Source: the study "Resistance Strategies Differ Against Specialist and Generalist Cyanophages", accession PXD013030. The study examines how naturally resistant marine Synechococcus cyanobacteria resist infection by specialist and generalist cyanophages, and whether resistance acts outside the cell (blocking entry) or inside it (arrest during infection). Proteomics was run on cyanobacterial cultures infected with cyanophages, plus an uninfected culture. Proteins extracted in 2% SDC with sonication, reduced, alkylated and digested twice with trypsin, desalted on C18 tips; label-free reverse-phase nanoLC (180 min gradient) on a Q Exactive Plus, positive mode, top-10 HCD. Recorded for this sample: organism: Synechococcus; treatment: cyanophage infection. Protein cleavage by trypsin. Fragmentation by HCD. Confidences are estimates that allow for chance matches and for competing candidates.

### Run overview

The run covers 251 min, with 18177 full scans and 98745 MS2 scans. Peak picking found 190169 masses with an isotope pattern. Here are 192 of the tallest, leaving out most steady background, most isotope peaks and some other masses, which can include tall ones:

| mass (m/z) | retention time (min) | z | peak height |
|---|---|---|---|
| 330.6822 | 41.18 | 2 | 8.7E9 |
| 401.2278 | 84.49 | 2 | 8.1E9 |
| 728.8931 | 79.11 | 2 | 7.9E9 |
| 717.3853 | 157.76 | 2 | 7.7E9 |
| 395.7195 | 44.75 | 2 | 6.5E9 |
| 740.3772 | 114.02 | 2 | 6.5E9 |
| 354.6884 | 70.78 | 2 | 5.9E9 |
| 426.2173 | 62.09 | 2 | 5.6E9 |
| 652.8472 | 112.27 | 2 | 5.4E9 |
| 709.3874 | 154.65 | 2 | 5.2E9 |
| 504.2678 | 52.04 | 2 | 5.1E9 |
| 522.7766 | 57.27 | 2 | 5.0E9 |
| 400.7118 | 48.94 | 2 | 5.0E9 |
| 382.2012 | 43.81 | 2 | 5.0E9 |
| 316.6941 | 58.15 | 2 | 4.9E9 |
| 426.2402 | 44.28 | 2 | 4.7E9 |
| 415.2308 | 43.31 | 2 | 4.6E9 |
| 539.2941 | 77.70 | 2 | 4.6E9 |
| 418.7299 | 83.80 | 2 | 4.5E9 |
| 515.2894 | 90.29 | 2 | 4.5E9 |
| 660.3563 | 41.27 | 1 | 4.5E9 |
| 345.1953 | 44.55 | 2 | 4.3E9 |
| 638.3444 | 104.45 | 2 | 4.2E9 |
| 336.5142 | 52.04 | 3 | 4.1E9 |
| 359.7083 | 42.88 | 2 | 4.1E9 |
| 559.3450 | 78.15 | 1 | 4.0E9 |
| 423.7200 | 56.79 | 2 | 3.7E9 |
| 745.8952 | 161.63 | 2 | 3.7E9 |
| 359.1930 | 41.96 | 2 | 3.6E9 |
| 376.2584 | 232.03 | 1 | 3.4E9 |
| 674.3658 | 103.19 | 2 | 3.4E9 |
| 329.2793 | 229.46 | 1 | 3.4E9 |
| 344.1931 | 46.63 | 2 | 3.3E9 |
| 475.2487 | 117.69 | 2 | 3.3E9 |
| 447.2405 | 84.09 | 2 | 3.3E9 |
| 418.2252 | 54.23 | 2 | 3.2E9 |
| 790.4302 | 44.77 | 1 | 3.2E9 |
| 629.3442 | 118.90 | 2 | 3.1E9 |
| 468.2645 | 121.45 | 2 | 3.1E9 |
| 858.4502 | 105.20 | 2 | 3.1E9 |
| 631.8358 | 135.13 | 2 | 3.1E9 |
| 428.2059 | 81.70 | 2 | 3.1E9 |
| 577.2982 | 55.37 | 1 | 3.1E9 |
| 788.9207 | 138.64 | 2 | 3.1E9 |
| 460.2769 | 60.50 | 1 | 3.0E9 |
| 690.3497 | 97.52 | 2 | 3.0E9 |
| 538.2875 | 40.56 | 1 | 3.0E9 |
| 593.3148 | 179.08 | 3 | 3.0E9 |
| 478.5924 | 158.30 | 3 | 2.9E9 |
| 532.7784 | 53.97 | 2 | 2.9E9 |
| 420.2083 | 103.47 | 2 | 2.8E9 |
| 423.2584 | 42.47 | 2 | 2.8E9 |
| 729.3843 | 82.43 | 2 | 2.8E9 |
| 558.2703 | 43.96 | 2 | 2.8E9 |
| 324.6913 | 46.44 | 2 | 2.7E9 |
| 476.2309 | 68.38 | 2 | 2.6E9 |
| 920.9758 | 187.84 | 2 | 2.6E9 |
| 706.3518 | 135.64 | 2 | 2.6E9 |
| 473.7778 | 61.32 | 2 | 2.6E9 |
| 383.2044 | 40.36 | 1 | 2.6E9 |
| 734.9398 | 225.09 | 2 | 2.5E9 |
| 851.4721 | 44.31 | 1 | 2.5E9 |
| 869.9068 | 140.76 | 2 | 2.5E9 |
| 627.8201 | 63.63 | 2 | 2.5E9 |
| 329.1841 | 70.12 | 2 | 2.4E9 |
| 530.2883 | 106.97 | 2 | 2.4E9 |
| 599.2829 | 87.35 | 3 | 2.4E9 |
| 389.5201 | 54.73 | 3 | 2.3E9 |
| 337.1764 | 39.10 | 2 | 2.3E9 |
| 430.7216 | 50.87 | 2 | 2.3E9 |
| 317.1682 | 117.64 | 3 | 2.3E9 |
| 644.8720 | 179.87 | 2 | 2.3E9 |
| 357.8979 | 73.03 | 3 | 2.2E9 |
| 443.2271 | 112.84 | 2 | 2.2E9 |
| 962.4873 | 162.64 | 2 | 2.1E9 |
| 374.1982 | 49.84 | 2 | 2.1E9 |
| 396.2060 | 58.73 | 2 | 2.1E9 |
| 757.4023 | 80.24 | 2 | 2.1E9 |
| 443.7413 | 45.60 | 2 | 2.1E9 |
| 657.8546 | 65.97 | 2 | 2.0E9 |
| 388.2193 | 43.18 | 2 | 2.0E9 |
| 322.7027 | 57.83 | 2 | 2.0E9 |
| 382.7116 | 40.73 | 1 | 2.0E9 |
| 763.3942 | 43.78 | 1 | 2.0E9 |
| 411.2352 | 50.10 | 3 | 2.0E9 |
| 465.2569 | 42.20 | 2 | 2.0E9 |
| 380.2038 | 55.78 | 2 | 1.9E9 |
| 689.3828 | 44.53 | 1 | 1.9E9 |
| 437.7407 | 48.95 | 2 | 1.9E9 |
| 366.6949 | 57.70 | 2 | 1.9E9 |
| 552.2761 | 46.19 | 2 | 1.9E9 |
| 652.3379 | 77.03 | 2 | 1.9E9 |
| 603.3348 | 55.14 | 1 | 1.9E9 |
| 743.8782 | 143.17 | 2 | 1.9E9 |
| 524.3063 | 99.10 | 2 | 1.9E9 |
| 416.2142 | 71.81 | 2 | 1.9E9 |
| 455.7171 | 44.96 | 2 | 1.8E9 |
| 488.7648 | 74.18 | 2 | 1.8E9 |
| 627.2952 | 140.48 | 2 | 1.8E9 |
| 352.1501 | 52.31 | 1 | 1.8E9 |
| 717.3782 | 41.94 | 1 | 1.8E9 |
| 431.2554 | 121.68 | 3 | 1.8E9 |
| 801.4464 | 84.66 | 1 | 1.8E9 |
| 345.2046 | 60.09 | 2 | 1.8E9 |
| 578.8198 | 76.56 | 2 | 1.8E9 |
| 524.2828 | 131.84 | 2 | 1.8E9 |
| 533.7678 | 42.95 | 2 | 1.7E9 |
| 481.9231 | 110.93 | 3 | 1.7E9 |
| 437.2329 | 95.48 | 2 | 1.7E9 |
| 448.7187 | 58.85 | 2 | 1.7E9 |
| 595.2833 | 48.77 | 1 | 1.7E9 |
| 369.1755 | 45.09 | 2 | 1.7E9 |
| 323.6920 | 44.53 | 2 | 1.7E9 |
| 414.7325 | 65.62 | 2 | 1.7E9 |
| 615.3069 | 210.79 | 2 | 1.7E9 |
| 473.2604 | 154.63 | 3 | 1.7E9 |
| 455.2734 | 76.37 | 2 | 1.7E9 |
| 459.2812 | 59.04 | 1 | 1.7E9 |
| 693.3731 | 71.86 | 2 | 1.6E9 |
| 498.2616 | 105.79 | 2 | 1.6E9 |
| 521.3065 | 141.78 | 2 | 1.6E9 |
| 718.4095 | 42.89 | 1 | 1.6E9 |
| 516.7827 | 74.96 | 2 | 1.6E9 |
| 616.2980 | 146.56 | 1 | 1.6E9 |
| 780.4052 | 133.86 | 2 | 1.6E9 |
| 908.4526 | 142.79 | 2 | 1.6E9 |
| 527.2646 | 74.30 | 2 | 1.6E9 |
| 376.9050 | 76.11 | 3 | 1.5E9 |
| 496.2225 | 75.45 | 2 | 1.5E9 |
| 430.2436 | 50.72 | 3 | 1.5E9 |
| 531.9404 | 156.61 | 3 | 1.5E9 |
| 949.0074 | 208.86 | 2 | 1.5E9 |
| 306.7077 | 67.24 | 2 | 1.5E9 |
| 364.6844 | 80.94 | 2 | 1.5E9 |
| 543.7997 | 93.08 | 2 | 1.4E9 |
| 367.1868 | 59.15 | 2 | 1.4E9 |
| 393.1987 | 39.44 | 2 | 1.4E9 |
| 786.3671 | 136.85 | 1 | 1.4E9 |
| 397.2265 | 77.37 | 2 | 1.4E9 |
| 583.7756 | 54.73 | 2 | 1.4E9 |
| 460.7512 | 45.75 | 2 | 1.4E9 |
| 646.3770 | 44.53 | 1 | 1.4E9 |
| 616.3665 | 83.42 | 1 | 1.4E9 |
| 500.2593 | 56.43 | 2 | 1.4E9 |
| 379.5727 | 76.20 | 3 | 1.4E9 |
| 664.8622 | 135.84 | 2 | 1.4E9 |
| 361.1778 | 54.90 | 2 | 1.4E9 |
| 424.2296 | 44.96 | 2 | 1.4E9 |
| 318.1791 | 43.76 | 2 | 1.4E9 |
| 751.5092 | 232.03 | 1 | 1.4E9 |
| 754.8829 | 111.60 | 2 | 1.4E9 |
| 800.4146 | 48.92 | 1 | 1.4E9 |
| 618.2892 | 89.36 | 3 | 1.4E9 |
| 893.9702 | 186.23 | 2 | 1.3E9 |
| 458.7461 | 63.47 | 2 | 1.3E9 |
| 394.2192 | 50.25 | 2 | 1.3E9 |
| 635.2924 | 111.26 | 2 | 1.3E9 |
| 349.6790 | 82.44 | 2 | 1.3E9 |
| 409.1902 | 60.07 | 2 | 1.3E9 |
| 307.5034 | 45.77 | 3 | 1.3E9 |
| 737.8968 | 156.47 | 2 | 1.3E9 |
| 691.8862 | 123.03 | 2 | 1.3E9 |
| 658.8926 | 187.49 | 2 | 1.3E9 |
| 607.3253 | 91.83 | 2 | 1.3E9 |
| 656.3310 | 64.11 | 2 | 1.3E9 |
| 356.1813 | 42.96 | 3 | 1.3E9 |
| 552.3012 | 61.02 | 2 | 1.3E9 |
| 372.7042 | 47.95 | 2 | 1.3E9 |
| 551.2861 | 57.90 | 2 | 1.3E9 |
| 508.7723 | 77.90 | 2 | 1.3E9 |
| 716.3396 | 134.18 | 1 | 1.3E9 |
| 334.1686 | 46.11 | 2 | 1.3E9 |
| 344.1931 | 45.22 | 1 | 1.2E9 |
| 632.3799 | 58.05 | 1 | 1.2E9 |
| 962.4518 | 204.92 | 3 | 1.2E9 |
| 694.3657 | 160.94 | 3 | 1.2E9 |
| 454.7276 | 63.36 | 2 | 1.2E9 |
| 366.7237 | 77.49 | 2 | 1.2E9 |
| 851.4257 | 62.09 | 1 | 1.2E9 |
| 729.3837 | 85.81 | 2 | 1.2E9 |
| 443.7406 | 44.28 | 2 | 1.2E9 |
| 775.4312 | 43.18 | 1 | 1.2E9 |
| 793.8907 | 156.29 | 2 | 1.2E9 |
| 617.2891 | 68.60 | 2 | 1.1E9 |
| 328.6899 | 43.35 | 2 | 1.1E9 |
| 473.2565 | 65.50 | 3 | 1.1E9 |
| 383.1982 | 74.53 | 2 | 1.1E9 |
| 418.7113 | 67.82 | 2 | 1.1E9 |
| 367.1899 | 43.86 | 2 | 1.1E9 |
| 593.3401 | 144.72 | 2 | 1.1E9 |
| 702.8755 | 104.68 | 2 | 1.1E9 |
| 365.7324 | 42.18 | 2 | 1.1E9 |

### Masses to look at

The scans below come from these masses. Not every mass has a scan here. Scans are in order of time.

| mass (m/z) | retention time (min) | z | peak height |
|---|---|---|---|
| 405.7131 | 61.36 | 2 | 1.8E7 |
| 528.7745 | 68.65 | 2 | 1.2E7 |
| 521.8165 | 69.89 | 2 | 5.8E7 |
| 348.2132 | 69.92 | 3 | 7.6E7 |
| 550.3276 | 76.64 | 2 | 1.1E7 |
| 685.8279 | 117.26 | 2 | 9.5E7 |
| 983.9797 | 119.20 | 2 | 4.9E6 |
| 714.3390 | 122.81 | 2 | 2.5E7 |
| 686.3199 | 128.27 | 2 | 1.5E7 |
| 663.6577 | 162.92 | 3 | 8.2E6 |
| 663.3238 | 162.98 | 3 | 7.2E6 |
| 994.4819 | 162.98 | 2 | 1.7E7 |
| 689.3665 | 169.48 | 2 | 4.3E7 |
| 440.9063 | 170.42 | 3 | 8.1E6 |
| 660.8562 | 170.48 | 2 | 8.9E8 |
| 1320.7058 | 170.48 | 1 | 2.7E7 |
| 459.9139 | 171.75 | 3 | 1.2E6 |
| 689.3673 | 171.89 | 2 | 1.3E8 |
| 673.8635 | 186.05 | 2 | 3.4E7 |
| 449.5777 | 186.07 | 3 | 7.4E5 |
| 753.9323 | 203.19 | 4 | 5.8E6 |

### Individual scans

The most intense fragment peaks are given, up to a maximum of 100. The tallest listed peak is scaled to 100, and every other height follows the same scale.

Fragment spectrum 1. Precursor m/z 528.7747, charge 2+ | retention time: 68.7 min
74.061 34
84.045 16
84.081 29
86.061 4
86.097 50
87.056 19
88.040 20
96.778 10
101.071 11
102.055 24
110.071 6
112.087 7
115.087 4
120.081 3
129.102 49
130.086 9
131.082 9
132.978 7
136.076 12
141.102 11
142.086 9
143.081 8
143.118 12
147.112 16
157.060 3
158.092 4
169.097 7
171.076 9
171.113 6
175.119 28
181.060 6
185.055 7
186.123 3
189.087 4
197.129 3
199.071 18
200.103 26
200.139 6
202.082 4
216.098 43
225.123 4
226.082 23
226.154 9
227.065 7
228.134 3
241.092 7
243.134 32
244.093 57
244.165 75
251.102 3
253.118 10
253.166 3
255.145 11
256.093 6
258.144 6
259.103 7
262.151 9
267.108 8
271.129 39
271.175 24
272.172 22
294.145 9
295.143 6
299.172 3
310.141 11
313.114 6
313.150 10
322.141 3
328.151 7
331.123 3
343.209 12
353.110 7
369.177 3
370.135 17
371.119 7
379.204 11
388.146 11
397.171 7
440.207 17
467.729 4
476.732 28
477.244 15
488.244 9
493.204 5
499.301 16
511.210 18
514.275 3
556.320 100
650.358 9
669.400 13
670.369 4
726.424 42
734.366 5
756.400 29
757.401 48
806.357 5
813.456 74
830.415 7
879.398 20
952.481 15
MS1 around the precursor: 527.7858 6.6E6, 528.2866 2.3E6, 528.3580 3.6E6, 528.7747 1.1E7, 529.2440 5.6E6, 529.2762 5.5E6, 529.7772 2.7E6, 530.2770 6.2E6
First choice: NESGIGGVAPR
Probability: 0.99
Matched peaks: 175.119 y1 | 272.172 y2 | 343.209 y3 | 499.301 y5 | 556.320 y6 | 669.400 y7 | 726.424 y8 | 813.456 y9 | 244.093 b2 | 331.123 b3 | 388.146 b4 | 158.092 y1-NH3 | 255.145 y2-NH3 | 226.082 b2-H2O | 227.065 b2-NH3 | 313.114 b3-H2O | 370.135 b4-H2O | 371.119 b4-NH3 | 87.056 a1 | 216.098 a2 | 228.134 internal GIG | 258.144 internal SGI | 84.045 imm E-H2O | 86.097 imm L/I | 102.055 imm E | 112.087 imm R-NH3

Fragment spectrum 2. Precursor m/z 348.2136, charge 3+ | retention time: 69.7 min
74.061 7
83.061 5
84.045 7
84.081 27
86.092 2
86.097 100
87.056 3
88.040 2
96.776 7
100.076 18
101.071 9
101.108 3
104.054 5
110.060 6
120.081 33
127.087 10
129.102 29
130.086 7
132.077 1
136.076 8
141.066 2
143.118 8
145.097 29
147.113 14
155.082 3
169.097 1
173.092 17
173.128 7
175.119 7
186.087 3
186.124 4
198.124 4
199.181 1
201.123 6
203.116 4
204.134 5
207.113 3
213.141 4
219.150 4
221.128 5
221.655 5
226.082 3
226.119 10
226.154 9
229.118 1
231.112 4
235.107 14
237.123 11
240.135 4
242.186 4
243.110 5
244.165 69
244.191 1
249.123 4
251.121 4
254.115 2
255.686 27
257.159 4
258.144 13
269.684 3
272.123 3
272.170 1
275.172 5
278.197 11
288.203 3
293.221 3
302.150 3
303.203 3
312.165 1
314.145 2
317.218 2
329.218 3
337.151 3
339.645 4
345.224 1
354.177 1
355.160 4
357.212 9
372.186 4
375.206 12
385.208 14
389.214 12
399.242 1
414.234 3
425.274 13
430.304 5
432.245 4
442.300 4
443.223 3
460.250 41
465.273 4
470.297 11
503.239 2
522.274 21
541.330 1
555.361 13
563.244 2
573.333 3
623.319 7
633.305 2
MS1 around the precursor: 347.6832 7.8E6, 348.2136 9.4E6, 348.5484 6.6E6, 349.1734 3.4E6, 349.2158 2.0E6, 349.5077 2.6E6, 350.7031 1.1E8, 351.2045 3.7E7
First choice: LKDLLANQK
Probability: 0.99
Matched peaks: 147.113 y1 | 74.061 y1²⁺ | 275.172 y2 | 389.214 y3 | 460.250 y4 | 573.333 y5 | 465.273 y8²⁺ | 242.186 b2 | 357.212 b3 | 470.297 b4 | 129.102 y1-H2O | 130.086 y1-NH3 | 257.159 y2-H2O | 258.144 y2-NH3 | 372.186 y3-NH3 | 443.223 y4-NH3 | 329.218 a3 | 442.300 a4 | 314.145 internal ANQ | 84.045 imm Q-NH3 | 84.081 imm K-NH3 | 86.097 imm L/I | 87.056 imm N | 88.040 imm D | 101.071 imm Q | 101.108 imm K

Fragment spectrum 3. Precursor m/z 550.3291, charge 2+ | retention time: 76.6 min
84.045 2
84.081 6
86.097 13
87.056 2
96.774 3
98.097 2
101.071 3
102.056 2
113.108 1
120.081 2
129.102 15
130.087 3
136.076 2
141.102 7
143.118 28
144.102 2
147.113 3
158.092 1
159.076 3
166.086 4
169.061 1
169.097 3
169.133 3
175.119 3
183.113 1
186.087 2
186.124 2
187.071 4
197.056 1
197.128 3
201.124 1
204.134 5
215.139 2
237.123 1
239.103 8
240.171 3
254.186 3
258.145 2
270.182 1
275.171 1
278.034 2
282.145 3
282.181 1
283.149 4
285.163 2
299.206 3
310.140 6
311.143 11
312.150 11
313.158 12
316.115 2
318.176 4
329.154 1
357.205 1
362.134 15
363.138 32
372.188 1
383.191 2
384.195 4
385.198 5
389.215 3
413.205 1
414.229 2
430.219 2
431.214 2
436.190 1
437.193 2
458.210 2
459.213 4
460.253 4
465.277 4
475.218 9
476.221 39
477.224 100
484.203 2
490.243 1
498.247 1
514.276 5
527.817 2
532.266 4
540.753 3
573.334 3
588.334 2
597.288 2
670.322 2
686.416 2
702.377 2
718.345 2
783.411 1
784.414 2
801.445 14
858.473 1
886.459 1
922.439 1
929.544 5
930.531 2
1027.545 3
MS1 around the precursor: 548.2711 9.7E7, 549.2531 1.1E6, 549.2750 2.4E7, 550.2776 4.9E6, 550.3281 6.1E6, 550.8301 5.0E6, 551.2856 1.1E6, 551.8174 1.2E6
Relative to scan 2, this peptide measures about 57.02 Da heavier. Shared peaks include scan 2's y1, y2, y3, y4, y5 and y8²⁺. Shifted by that mass: scan 2's b2 to 299.206, b3 to 414.229.
First choice: (cam)-LKDLLANQK
Probability: 0.75
Matched peaks: 147.113 y1 | 275.171 y2 | 389.215 y3 | 460.253 y4 | 573.334 y5 | 686.416 y6 | 801.445 y7 | 929.544 y8 | 465.277 y8²⁺ | 299.206 b2 | 414.229 b3 | 129.102 y1-H2O | 130.087 y1-NH3 | 258.145 y2-NH3 | 372.188 y3-NH3 | 784.414 y7-NH3 | 282.181 b2-NH3 | 143.118 a1 | 84.045 imm Q-NH3 | 84.081 imm K-NH3 | 86.097 imm L/I | 87.056 imm N | 101.071 imm Q

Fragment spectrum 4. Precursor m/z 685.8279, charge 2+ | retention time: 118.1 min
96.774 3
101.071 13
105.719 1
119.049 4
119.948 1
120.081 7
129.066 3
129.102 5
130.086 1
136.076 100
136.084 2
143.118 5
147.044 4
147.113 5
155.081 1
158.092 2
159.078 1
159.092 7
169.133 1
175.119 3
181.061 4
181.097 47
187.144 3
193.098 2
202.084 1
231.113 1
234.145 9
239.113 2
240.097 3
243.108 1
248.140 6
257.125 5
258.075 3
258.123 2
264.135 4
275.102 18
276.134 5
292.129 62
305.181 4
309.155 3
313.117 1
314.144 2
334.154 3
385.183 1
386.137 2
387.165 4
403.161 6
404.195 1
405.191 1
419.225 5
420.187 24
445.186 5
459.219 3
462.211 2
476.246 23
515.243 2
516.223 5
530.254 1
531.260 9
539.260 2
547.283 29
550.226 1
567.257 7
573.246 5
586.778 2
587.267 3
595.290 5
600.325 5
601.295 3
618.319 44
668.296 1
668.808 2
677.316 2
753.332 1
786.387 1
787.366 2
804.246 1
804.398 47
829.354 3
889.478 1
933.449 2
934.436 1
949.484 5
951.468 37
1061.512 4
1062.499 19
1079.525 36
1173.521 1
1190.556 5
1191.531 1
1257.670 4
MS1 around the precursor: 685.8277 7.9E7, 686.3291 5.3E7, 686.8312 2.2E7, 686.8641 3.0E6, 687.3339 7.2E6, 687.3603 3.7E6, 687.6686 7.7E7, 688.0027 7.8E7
First choice: YQQFWAAGNASK
Probability: 0.99
Matched peaks: 147.113 y1 | 234.145 y2 | 305.181 y3 | 419.225 y4 | 476.246 y5 | 547.283 y6 | 618.319 y7 | 804.398 y8 | 951.468 y9 | 1079.525 y10 | 292.129 b2 | 420.187 b3 | 567.257 b4 | 753.332 b5 | 129.102 y1-H2O | 130.086 y1-NH3 | 459.219 y5-NH3 | 530.254 y6-NH3 | 601.295 y7-NH3 | 786.387 y8-H2O | 787.366 y8-NH3 | 933.449 y9-H2O | 1061.512 y10-H2O | 1062.499 y10-NH3 | 531.260 y10-H2O²⁺ | 1190.556 y11-NH3 | 595.290 y11-H2O²⁺ | 275.102 b2-NH3 | 403.161 b3-NH3 | 550.226 b4-NH3 | 264.135 a2 | 539.260 a4 | 677.316 parent-NH3²⁺ | 129.066 internal AG | 159.078 internal AS | 243.108 internal AGN | 248.140 internal QF-CO | 257.125 internal QQ | 258.123 internal WA | 276.134 internal QF | 314.144 internal AAGN | 334.154 internal FW | 404.195 internal QQF | 405.191 internal FWA | 462.211 internal QFW | 101.071 imm Q | 120.081 imm F | 136.076 imm Y | 159.092 imm W

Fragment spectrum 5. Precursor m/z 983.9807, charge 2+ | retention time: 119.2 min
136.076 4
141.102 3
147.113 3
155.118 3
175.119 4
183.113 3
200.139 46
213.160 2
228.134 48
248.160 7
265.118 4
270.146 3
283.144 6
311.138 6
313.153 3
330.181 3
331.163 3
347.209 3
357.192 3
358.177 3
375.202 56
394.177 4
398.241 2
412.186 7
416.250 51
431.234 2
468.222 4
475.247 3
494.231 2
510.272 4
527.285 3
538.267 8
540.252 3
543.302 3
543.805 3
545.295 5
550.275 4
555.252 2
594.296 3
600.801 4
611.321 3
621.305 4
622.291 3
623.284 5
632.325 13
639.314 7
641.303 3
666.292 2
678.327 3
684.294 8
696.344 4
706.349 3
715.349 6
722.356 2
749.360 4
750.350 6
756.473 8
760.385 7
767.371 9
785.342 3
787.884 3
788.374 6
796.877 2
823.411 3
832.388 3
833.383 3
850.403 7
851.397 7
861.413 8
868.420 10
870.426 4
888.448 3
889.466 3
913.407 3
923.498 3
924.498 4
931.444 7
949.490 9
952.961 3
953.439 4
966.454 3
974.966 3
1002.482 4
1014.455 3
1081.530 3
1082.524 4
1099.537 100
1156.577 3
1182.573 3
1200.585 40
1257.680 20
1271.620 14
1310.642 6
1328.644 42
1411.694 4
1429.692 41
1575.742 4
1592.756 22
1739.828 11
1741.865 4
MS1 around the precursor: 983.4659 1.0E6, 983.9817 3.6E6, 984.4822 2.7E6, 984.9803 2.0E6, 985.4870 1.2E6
First choice: NIFYTGATPNQQSEPATK
Probability: 0.99
Matched peaks: 147.113 y1 | 248.160 y2 | 416.250 y4 | 545.295 y5 | 632.325 y6 | 760.385 y7 | 888.448 y8 | 1002.482 y9 | 1099.537 y10 | 550.275 y10²⁺ | 1200.585 y11 | 600.801 y11²⁺ | 1271.620 y12 | 1328.644 y13 | 1429.692 y14 | 715.349 y14²⁺ | 1592.756 y15 | 796.877 y15²⁺ | 1739.828 y16 | 228.134 b2 | 375.202 b3 | 538.267 b4 | 639.314 b5 | 767.371 b7 | 868.420 b8 | 398.241 y4-H2O | 527.285 y5-H2O | 1081.530 y10-H2O | 1182.573 y11-H2O | 1310.642 y13-H2O | 1411.694 y14-H2O | 706.349 y14-H2O²⁺ | 1575.742 y15-NH3 | 788.374 y15-NH3²⁺ | 861.413 y16-H2O²⁺ | 357.192 b3-H2O | 358.177 b3-NH3 | 621.305 b5-H2O | 622.291 b5-NH3 | 678.327 b6-H2O | 749.360 b7-H2O | 750.350 b7-NH3 | 850.403 b8-H2O | 851.397 b8-NH3 | 200.139 a2 | 347.209 a3 | 510.272 a4 | 611.321 a5 | 974.966 parent-H2O²⁺ | 265.118 internal YT | 270.146 internal ATP | 283.144 internal FY-CO | 311.138 internal FY | 313.153 internal TPN | 331.163 internal TGAT | 394.177 internal FYT-H2O | 412.186 internal FYT | 468.222 internal PNQQ | 555.252 internal PNQQS | 684.294 internal PNQQSE | 136.076 imm Y

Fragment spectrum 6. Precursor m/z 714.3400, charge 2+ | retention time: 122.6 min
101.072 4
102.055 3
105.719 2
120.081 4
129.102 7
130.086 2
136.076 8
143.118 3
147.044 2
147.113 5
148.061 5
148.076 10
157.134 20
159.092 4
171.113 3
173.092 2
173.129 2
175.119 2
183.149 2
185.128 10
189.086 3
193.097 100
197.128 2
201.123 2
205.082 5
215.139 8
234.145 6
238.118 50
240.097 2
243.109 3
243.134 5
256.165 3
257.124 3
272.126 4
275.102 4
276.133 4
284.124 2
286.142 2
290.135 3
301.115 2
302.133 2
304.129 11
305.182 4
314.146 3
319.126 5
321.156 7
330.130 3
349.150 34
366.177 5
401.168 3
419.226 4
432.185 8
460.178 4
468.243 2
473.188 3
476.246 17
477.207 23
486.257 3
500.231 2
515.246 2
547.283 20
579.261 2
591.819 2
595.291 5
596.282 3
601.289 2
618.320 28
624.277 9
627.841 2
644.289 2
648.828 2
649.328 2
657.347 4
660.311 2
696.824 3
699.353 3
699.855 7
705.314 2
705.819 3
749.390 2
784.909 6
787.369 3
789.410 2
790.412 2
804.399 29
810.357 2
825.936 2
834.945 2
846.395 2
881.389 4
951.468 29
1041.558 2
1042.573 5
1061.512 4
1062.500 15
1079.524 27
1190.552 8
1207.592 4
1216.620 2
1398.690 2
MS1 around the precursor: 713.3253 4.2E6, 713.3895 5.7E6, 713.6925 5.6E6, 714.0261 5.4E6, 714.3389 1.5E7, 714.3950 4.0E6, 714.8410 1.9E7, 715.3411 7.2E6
Relative to scan 4, the neutral mass is about 57.02 Da heavier. Shared peaks include scan 4's y3, y4, y5, y6, y7, y8, y9 and y10. Moved by the same mass: scan 4's b2 to 349.150, b3 to 477.207, b4 to 624.277, b5 to 810.357.
First choice: (cam)-YQQFWAAGNASK
Probability: 0.85
Matched peaks: 147.113 y1 | 234.145 y2 | 305.182 y3 | 419.226 y4 | 476.246 y5 | 547.283 y6 | 618.320 y7 | 804.399 y8 | 951.468 y9 | 1079.524 y10 | 1207.592 y11 | 349.150 b2 | 477.207 b3 | 624.277 b4 | 810.357 b5 | 881.389 b6 | 129.102 y1-H2O | 130.086 y1-NH3 | 601.289 y7-NH3 | 787.369 y8-NH3 | 1061.512 y10-H2O | 1062.500 y10-NH3 | 1190.552 y11-NH3 | 595.291 y11-H2O²⁺ | 460.178 b3-NH3 | 193.097 a1 | 321.156 a2 | 596.282 a4 | 705.819 parent-NH3²⁺ | 243.109 internal AGN | 257.124 internal QQ | 276.133 internal QF | 314.146 internal AAGN | 101.072 imm Q | 120.081 imm F | 136.076 imm Y | 159.092 imm W

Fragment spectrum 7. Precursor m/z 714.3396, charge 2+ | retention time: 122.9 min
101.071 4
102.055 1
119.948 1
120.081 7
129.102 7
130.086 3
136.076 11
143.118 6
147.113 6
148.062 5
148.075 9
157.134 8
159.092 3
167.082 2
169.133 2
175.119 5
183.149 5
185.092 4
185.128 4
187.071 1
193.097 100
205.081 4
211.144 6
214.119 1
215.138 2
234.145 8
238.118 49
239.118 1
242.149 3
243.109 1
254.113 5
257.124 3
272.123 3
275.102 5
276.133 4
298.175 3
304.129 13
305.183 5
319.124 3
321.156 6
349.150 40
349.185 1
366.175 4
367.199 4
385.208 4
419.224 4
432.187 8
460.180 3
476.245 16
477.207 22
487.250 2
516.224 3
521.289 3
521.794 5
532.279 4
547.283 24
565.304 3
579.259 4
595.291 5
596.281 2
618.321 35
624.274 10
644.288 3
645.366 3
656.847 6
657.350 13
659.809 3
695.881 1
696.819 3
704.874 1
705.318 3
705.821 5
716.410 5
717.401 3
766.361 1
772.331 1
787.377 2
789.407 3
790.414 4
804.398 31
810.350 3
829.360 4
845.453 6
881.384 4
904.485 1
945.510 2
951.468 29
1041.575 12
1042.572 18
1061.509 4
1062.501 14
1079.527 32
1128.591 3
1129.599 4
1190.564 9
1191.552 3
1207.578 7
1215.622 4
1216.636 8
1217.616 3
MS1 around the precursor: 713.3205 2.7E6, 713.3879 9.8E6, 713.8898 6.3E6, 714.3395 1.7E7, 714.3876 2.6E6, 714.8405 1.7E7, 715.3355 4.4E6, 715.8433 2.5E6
Same precursor as scan 6 and at about the same time. Recurring here: scan 6's y4, y5, y6, y7, y8, y9, y10 and y11.
First choice: (cam)-YQQFWAAGNASK
Probability: 0.85
Matched peaks: 147.113 y1 | 234.145 y2 | 305.183 y3 | 419.224 y4 | 476.245 y5 | 547.283 y6 | 618.321 y7 | 804.398 y8 | 951.468 y9 | 1079.527 y10 | 1207.578 y11 | 349.150 b2 | 477.207 b3 | 624.274 b4 | 810.350 b5 | 881.384 b6 | 129.102 y1-H2O | 130.086 y1-NH3 | 787.377 y8-NH3 | 1061.509 y10-H2O | 1062.501 y10-NH3 | 1190.564 y11-NH3 | 595.291 y11-H2O²⁺ | 460.180 b3-NH3 | 193.097 a1 | 321.156 a2 | 596.281 a4 | 705.821 parent-NH3²⁺ | 243.109 internal AGN | 257.124 internal QQ | 276.133 internal QF | 101.071 imm Q | 120.081 imm F | 136.076 imm Y | 159.092 imm W

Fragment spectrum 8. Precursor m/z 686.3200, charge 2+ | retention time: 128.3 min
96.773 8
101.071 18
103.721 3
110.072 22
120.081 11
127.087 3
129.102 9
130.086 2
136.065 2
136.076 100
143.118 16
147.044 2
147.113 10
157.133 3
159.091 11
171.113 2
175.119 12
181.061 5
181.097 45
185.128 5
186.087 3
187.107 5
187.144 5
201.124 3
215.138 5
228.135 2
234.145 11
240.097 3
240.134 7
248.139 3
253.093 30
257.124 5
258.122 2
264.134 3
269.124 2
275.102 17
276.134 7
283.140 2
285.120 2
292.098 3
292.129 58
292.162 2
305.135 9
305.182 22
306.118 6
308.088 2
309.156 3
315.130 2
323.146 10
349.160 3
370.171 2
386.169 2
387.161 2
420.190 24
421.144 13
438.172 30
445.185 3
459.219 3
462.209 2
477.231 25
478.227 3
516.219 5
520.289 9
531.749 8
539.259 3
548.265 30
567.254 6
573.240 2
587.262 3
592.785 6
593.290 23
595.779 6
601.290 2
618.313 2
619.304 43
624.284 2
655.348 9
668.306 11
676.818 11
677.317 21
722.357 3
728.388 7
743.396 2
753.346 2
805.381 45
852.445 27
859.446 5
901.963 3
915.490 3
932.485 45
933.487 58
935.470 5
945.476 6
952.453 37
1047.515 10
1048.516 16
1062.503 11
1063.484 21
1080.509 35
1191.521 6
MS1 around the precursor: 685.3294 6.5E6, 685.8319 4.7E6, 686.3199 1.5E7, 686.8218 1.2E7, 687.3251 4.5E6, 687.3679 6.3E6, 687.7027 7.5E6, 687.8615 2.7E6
Against scan 4, this peptide measures about 0.98 Da heavier. Shared peaks include scan 4's b2, b3, b4, y1, y2 and y3. Shifted by that mass: that scan's y5 to 477.231, y6 to 548.265, y7 to 619.304, y8 to 805.381, y9 to 952.453.
First choice: YQQFWAAGN(deam)ASK
Probability: 0.98
Matched peaks: 147.113 y1 | 234.145 y2 | 305.182 y3 | 477.231 y5 | 548.265 y6 | 619.304 y7 | 805.381 y8 | 952.453 y9 | 1080.509 y10 | 292.129 b2 | 420.190 b3 | 567.254 b4 | 129.102 y1-H2O | 130.086 y1-NH3 | 459.219 y5-H2O | 601.290 y7-H2O | 1062.503 y10-H2O | 1063.484 y10-NH3 | 531.749 y10-H2O²⁺ | 595.779 y11-H2O²⁺ | 275.102 b2-NH3 | 264.134 a2 | 539.259 a4 | 677.317 parent-H2O²⁺ | 248.139 internal QF-CO | 257.124 internal QQ | 258.122 internal WA | 276.134 internal QF | 315.130 internal AAGN(deam) | 101.071 imm Q | 120.081 imm F | 136.076 imm Y | 159.091 imm W

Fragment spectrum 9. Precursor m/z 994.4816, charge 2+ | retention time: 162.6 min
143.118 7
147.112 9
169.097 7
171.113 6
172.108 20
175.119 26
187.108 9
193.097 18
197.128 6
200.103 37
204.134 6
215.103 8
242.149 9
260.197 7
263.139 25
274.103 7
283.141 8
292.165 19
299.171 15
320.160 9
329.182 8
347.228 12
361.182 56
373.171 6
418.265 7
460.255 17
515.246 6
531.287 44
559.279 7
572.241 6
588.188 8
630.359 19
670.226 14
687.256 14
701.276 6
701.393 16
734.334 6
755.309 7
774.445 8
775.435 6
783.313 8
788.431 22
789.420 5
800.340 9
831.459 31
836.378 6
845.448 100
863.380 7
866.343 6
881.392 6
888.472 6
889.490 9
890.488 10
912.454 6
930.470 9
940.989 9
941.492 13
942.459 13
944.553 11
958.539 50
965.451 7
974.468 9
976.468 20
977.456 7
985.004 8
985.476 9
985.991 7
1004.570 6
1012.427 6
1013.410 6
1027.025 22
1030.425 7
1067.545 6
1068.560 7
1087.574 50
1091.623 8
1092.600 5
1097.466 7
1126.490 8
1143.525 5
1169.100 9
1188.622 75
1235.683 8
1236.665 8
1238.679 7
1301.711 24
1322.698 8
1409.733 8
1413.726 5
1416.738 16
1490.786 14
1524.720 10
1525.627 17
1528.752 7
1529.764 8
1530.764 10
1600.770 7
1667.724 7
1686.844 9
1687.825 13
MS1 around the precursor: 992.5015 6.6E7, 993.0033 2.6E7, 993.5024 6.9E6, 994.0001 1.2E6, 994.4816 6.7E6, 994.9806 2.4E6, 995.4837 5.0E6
First choice: VDENNDLTELGSAVAVGER
Probability: 0.99
Matched peaks: 175.119 y1 | 361.182 y3 | 460.255 y4 | 531.287 y5 | 630.359 y6 | 701.393 y7 | 788.431 y8 | 845.448 y9 | 958.539 y10 | 1087.574 y11 | 1188.622 y12 | 1301.711 y13 | 1416.738 y14 | 1530.764 y15 | 215.103 b2 | 572.241 b5 | 687.256 b6 | 800.340 b7 | 1030.425 b9 | 1143.525 b10 | 941.492 y10-NH3 | 670.226 b6-NH3 | 783.313 b7-NH3 | 1012.427 b9-H2O | 1013.410 b9-NH3 | 1126.490 b10-NH3 | 187.108 a2 | 985.476 parent-H2O²⁺ | 143.118 internal LG-CO | 171.113 internal LG | 242.149 internal AVA | 329.182 internal LGSA

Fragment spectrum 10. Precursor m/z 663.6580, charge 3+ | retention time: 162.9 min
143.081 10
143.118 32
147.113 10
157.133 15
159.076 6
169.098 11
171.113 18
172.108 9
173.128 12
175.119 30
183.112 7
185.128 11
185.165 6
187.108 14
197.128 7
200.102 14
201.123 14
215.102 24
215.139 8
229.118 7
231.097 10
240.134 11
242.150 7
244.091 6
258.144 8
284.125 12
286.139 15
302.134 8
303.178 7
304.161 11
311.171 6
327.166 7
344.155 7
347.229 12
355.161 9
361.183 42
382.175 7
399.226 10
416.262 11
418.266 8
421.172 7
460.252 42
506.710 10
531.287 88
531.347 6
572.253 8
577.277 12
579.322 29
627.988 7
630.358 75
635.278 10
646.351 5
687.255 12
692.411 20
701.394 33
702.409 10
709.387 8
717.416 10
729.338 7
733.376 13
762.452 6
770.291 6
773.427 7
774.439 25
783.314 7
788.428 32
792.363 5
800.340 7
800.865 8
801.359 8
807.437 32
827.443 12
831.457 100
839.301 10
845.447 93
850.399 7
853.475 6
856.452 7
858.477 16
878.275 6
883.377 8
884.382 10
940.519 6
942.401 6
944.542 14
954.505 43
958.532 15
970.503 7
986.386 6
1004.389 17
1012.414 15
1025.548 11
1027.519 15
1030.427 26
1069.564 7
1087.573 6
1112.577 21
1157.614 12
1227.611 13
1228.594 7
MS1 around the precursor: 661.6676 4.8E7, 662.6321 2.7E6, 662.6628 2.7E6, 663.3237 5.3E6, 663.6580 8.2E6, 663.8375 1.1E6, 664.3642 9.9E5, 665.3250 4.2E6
First choice: VDENNDLTELGSAVAVGER at M+1
Probability: 0.99
Matched peaks: 175.119 y1 | 304.161 y2 | 361.183 y3 | 460.252 y4 | 531.287 y5 | 630.358 y6 | 701.394 y7 | 788.428 y8 | 845.447 y9 | 958.532 y10 | 1087.573 y11 | 215.102 b2 | 687.255 b6 | 800.340 b7 | 1030.427 b9 | 344.155 y3-NH3 | 827.443 y9-H2O | 940.519 y10-H2O | 1069.564 y11-H2O | 783.314 b7-NH3 | 883.377 b8-H2O | 1012.414 b9-H2O | 187.108 a2 | 240.134 internal LGS-H2O | 242.150 internal AVA | 258.144 internal LGS | 286.139 internal VGE | 884.382 b8-H2O M+1

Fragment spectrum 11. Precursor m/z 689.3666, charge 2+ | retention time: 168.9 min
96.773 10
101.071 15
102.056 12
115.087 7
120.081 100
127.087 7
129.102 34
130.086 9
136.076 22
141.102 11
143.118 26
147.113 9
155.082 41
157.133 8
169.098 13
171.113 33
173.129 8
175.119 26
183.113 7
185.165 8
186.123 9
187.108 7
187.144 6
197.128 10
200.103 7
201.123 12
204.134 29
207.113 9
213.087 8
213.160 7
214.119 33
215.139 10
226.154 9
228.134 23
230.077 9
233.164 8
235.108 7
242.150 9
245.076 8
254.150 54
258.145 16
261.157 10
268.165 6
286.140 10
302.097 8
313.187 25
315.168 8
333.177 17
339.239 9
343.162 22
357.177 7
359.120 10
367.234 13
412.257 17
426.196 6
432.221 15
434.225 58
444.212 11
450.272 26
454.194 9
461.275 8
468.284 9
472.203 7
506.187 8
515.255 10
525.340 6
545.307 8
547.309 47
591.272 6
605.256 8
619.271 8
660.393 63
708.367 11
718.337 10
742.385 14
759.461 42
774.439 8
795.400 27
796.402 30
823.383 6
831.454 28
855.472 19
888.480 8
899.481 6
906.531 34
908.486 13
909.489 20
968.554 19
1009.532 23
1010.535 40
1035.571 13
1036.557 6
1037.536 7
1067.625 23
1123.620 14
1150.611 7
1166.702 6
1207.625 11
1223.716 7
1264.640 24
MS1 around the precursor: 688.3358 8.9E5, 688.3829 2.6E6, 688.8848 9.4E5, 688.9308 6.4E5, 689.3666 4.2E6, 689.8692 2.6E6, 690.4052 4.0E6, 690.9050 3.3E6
First choice: LGGDEFVLLTE(cam)K
Probability: 0.55
Alternatives: LGGDEFVLLTEK(cam), 0.20
Matched peaks for the first candidate: 147.113 y1 | 333.177 y2 | 434.225 y3 | 547.309 y4 | 660.393 y5 | 759.461 y6 | 906.531 y7 | 1035.571 y8 | 1207.625 y10 | 1264.640 y11 | 171.113 b2 | 228.134 b3 | 343.162 b4 | 472.203 b5 | 619.271 b6 | 718.337 b7 | 129.102 y1-H2O | 130.086 y1-NH3 | 315.168 y2-H2O | 454.194 b5-H2O | 143.118 a2 | 444.212 a5 | 230.077 internal GGD | 302.097 internal GDE | 359.120 internal GGDE | 102.056 imm E | 120.081 imm F

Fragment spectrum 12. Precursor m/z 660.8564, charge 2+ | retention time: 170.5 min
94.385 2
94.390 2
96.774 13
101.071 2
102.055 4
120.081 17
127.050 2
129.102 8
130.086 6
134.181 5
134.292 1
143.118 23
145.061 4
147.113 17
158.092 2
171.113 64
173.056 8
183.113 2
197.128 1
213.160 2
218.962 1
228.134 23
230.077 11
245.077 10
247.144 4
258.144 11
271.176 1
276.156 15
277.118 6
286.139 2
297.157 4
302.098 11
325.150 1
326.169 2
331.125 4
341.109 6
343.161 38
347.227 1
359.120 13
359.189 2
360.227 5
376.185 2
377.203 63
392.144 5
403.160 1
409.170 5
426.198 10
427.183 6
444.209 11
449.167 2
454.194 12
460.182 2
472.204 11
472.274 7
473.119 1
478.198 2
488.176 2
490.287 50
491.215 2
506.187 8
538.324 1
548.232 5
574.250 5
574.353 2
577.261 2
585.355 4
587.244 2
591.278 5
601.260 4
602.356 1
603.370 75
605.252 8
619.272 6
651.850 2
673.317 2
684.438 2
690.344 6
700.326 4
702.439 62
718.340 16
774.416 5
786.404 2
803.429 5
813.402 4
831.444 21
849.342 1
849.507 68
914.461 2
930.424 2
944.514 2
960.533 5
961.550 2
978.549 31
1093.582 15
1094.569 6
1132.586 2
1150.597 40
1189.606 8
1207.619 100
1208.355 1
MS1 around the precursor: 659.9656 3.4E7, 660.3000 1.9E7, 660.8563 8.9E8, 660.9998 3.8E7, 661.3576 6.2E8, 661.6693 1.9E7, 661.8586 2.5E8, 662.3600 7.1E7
First choice: LGGDEFVLLTEK
Probability: 0.99
Matched peaks: 147.113 y1 | 276.156 y2 | 377.203 y3 | 490.287 y4 | 603.370 y5 | 702.439 y6 | 849.507 y7 | 978.549 y8 | 1093.582 y9 | 1150.597 y10 | 1207.619 y11 | 171.113 b2 | 228.134 b3 | 343.161 b4 | 472.204 b5 | 619.272 b6 | 718.340 b7 | 944.514 b9 | 129.102 y1-H2O | 130.086 y1-NH3 | 258.144 y2-H2O | 359.189 y3-H2O | 472.274 y4-H2O | 585.355 y5-H2O | 960.533 y8-H2O | 1132.586 y10-H2O | 1189.606 y11-H2O | 325.150 b4-H2O | 454.194 b5-H2O | 601.260 b6-H2O | 700.326 b7-H2O | 143.118 a2 | 444.209 a5 | 591.278 a6 | 690.344 a7 | 651.850 parent-H2O²⁺ | 145.061 internal GD-CO | 173.056 internal GD | 213.160 internal VL | 230.077 internal GGD | 245.077 internal DE | 247.144 internal FV | 277.118 internal EF | 302.098 internal GDE | 359.120 internal GGDE | 360.227 internal FVL | 376.185 internal EFV | 392.144 internal DEF | 449.167 internal GDEF | 491.215 internal DEFV | 102.055 imm E | 120.081 imm F

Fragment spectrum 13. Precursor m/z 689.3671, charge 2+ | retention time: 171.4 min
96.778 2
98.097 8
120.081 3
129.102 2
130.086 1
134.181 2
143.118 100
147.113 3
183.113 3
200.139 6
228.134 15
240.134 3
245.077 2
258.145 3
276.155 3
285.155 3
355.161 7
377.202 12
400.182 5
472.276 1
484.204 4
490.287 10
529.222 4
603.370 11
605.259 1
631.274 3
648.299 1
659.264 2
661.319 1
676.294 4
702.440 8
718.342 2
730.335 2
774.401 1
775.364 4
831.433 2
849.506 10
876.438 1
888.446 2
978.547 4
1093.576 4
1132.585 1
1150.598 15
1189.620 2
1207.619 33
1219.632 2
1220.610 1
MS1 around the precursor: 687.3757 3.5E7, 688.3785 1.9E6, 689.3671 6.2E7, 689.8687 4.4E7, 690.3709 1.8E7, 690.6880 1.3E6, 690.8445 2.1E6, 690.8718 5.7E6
Against scan 12, the neutral mass is about 57.02 Da heavier. The peaks in common include scan 12's y4, y5, y6, y7, y8, y9, y10 and y11. Shifted by that mass: that scan's b2 to 228.134, b3 to 285.155, b4 to 400.182, b5 to 529.222, b6 to 676.294.
First choice: (cam)-LGGDEFVLLTEK
Probability: 0.75
Matched peaks: 147.113 y1 | 276.155 y2 | 377.202 y3 | 490.287 y4 | 603.370 y5 | 702.440 y6 | 849.506 y7 | 978.547 y8 | 1093.576 y9 | 1150.598 y10 | 1207.619 y11 | 228.134 b2 | 285.155 b3 | 400.182 b4 | 529.222 b5 | 676.294 b6 | 775.364 b7 | 888.446 b8 | 129.102 y1-H2O | 130.086 y1-NH3 | 258.145 y2-H2O | 472.276 y4-H2O | 1132.585 y10-H2O | 1189.620 y11-H2O | 143.118 a1 | 200.139 a2 | 648.299 a6 | 245.077 internal DE | 120.081 imm F

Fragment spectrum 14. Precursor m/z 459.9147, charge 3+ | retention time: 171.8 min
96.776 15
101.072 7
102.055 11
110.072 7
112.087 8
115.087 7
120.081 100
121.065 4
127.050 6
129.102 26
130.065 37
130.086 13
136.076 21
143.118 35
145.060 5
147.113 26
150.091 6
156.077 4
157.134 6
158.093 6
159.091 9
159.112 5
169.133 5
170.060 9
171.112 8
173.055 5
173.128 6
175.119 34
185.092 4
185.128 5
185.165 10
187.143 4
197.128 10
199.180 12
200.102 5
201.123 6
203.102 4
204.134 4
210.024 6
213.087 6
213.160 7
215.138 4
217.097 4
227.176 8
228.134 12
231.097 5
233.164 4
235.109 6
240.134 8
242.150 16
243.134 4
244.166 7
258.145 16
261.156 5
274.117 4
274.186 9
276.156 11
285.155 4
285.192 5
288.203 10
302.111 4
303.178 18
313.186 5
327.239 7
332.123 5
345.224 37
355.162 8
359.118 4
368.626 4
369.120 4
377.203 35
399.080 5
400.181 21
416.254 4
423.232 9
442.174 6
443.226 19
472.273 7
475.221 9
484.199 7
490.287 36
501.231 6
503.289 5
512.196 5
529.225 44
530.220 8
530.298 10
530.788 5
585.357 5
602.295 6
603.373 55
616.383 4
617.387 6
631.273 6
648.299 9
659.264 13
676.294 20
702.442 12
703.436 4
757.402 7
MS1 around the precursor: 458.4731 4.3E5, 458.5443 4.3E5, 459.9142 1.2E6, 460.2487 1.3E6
Against scan 12, this peptide measures about 57.02 Da heavier. Recurring here: scan 12's y1, y2, y3, y4, y5 and y6. Shifted by that mass: scan 12's b2 to 228.134, b3 to 285.155, b4 to 400.181, b5 to 529.225, b6 to 676.294.
First choice: (cam)-LGGDEFVLLTEK
Probability: 0.90
Matched peaks: 147.113 y1 | 276.156 y2 | 377.203 y3 | 490.287 y4 | 603.373 y5 | 702.442 y6 | 171.112 b1 | 228.134 b2 | 285.155 b3 | 400.181 b4 | 529.225 b5 | 676.294 b6 | 129.102 y1-H2O | 130.086 y1-NH3 | 258.145 y2-H2O | 472.273 y4-H2O | 585.357 y5-H2O | 416.254 y7-H2O²⁺ | 143.118 a1 | 501.231 a5 | 648.299 a6 | 145.060 internal GD-CO | 173.055 internal GD | 185.165 internal VL-CO | 187.143 internal LT-CO | 197.128 internal LT-H2O | 199.180 internal LL-CO | 203.102 internal TE-CO | 213.087 internal TE-H2O | 213.160 internal VL | 215.138 internal LT | 227.176 internal LL | 231.097 internal TE | 359.118 internal GGDE | 102.055 imm E | 120.081 imm F

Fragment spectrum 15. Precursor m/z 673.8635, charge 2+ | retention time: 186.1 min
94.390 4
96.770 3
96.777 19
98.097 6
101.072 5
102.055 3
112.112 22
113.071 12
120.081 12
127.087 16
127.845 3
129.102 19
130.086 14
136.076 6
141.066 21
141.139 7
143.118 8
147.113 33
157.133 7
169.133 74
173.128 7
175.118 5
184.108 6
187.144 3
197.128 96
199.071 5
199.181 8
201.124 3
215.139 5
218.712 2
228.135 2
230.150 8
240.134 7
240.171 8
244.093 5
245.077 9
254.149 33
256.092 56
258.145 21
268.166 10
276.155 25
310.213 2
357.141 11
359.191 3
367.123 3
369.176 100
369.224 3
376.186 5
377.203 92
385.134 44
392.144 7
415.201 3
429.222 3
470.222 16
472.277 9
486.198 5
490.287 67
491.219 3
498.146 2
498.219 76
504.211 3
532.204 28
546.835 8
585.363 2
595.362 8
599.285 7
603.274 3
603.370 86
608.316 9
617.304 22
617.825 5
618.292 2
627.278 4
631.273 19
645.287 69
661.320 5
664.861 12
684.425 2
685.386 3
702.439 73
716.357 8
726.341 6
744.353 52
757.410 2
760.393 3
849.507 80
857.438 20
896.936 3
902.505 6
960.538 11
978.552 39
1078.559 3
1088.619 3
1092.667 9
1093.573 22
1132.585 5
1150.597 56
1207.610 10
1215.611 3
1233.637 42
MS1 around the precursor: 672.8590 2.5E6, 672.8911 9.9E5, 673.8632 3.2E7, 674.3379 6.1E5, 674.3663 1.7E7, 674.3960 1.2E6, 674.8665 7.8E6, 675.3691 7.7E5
Compared with scan 12, this peptide measures about 26.01 Da heavier. The peaks in common include scan 12's y4, y5, y6, y7, y8, y9, y10 and y11. Moved by the same mass: scan 12's b2 to 197.128, b3 to 254.149, b4 to 369.176, b5 to 498.219, b6 to 645.287.
First choice: (+26)-LGGDEFVLLTEK
Probability: 0.85
Matched peaks: 147.113 y1 | 276.155 y2 | 377.203 y3 | 490.287 y4 | 603.370 y5 | 702.439 y6 | 849.507 y7 | 978.552 y8 | 1093.573 y9 | 1150.597 y10 | 1207.610 y11 | 197.128 b2 | 254.149 b3 | 369.176 b4 | 498.219 b5 | 645.287 b6 | 744.353 b7 | 857.438 b8 | 129.102 y1-H2O | 130.086 y1-NH3 | 258.145 y2-H2O | 359.191 y3-H2O | 472.277 y4-H2O | 585.363 y5-H2O | 684.425 y6-H2O | 960.538 y8-H2O | 1132.585 y10-H2O | 627.278 b6-H2O | 726.341 b7-H2O | 112.112 a1 | 169.133 a2 | 470.222 a5 | 716.357 a7 | 664.861 parent-H2O²⁺ | 187.144 internal LT-CO | 215.139 internal LT | 245.077 internal DE | 376.186 internal EFV | 392.144 internal DEF | 102.055 imm E | 120.081 imm F

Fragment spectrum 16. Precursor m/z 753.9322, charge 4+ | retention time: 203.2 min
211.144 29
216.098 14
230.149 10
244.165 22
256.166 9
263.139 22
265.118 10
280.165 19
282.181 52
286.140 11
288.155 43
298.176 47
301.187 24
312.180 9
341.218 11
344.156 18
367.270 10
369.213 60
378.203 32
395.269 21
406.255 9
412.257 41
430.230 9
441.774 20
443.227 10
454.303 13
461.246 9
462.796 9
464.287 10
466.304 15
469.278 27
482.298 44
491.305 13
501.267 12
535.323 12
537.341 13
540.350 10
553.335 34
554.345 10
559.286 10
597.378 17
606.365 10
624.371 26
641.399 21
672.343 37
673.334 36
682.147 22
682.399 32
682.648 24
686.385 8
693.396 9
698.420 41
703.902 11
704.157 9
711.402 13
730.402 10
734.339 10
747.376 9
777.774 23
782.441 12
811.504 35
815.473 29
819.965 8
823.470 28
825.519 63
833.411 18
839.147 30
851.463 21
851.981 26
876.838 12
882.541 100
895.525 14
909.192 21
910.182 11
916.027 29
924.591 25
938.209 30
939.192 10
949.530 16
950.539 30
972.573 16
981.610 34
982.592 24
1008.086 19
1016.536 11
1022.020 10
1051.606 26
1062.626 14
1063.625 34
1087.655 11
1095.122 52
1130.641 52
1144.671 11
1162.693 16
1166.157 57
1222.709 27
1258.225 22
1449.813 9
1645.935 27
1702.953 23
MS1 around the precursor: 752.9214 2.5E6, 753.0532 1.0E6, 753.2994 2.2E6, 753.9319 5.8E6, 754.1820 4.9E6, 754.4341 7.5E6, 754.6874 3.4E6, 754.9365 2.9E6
First choice: TVSPLALAASSAIKPVTFNYVALTK(cam)PAPK
Probability: 0.65
Matched peaks: 244.165 y2 | 412.257 y4 | 597.378 y5 | 698.420 y6 | 811.504 y7 | 406.255 y7²⁺ | 882.541 y8 | 441.774 y8²⁺ | 981.610 y9 | 491.305 y9²⁺ | 1144.671 y10 | 1702.953 y15 | 851.981 y15²⁺ | 916.027 y16²⁺ | 972.573 y17²⁺ | 1008.086 y18²⁺ | 1051.606 y19²⁺ | 1095.122 y20²⁺ | 1130.641 y21²⁺ | 1166.157 y22²⁺ | 777.774 y22³⁺ | 1222.709 y23²⁺ | 815.473 y23³⁺ | 1258.225 y24²⁺ | 839.147 y24³⁺ | 876.838 y25³⁺ | 909.192 y26³⁺ | 682.147 y26⁴⁺ | 938.209 y27³⁺ | 703.902 y27⁴⁺ | 288.155 b3 | 298.176 y3-NH3 | 482.298 y9-H2O²⁺ | 211.144 internal PL | 256.166 internal ALA | 263.139 internal YV | 282.181 internal PLA | 369.213 internal SPLA | 466.304 internal PLALA | 537.341 internal PLALAA | 559.286 internal PVTFN | 682.399 y26⁴⁺ M+1 | 682.648 y26⁴⁺ M+2 | 704.157 y27⁴⁺ M+1

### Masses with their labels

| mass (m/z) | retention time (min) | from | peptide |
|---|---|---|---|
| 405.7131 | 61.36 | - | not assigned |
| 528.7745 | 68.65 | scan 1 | NESGIGGVAPR |
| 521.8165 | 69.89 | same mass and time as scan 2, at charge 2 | LKDLLANQK |
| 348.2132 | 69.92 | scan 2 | LKDLLANQK |
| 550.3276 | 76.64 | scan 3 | (cam)-LKDLLANQK (uncertain) |
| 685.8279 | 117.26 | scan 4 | YQQFWAAGNASK |
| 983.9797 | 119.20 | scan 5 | NIFYTGATPNQQSEPATK |
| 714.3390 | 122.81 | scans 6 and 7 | (cam)-YQQFWAAGNASK |
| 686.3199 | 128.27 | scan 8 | YQQFWAAGN(deam)ASK |
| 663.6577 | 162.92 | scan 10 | VDENNDLTELGSAVAVGER at M+1 |
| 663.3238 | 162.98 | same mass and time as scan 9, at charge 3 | VDENNDLTELGSAVAVGER |
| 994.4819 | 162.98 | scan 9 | VDENNDLTELGSAVAVGER |
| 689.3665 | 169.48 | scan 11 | LGGDEFVLLTE(cam)K (uncertain) |
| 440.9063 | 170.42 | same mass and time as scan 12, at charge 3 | LGGDEFVLLTEK |
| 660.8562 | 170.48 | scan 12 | LGGDEFVLLTEK |
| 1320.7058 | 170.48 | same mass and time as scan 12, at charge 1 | LGGDEFVLLTEK |
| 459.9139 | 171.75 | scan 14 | (cam)-LGGDEFVLLTEK |
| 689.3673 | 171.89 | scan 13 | (cam)-LGGDEFVLLTEK (uncertain) |
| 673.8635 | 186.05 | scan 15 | (+26)-LGGDEFVLLTEK |
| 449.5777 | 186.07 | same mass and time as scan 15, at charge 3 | (+26)-LGGDEFVLLTEK |
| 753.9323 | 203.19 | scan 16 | TVSPLALAASSAIKPVTFNYVALTK(cam)PAPK (uncertain) |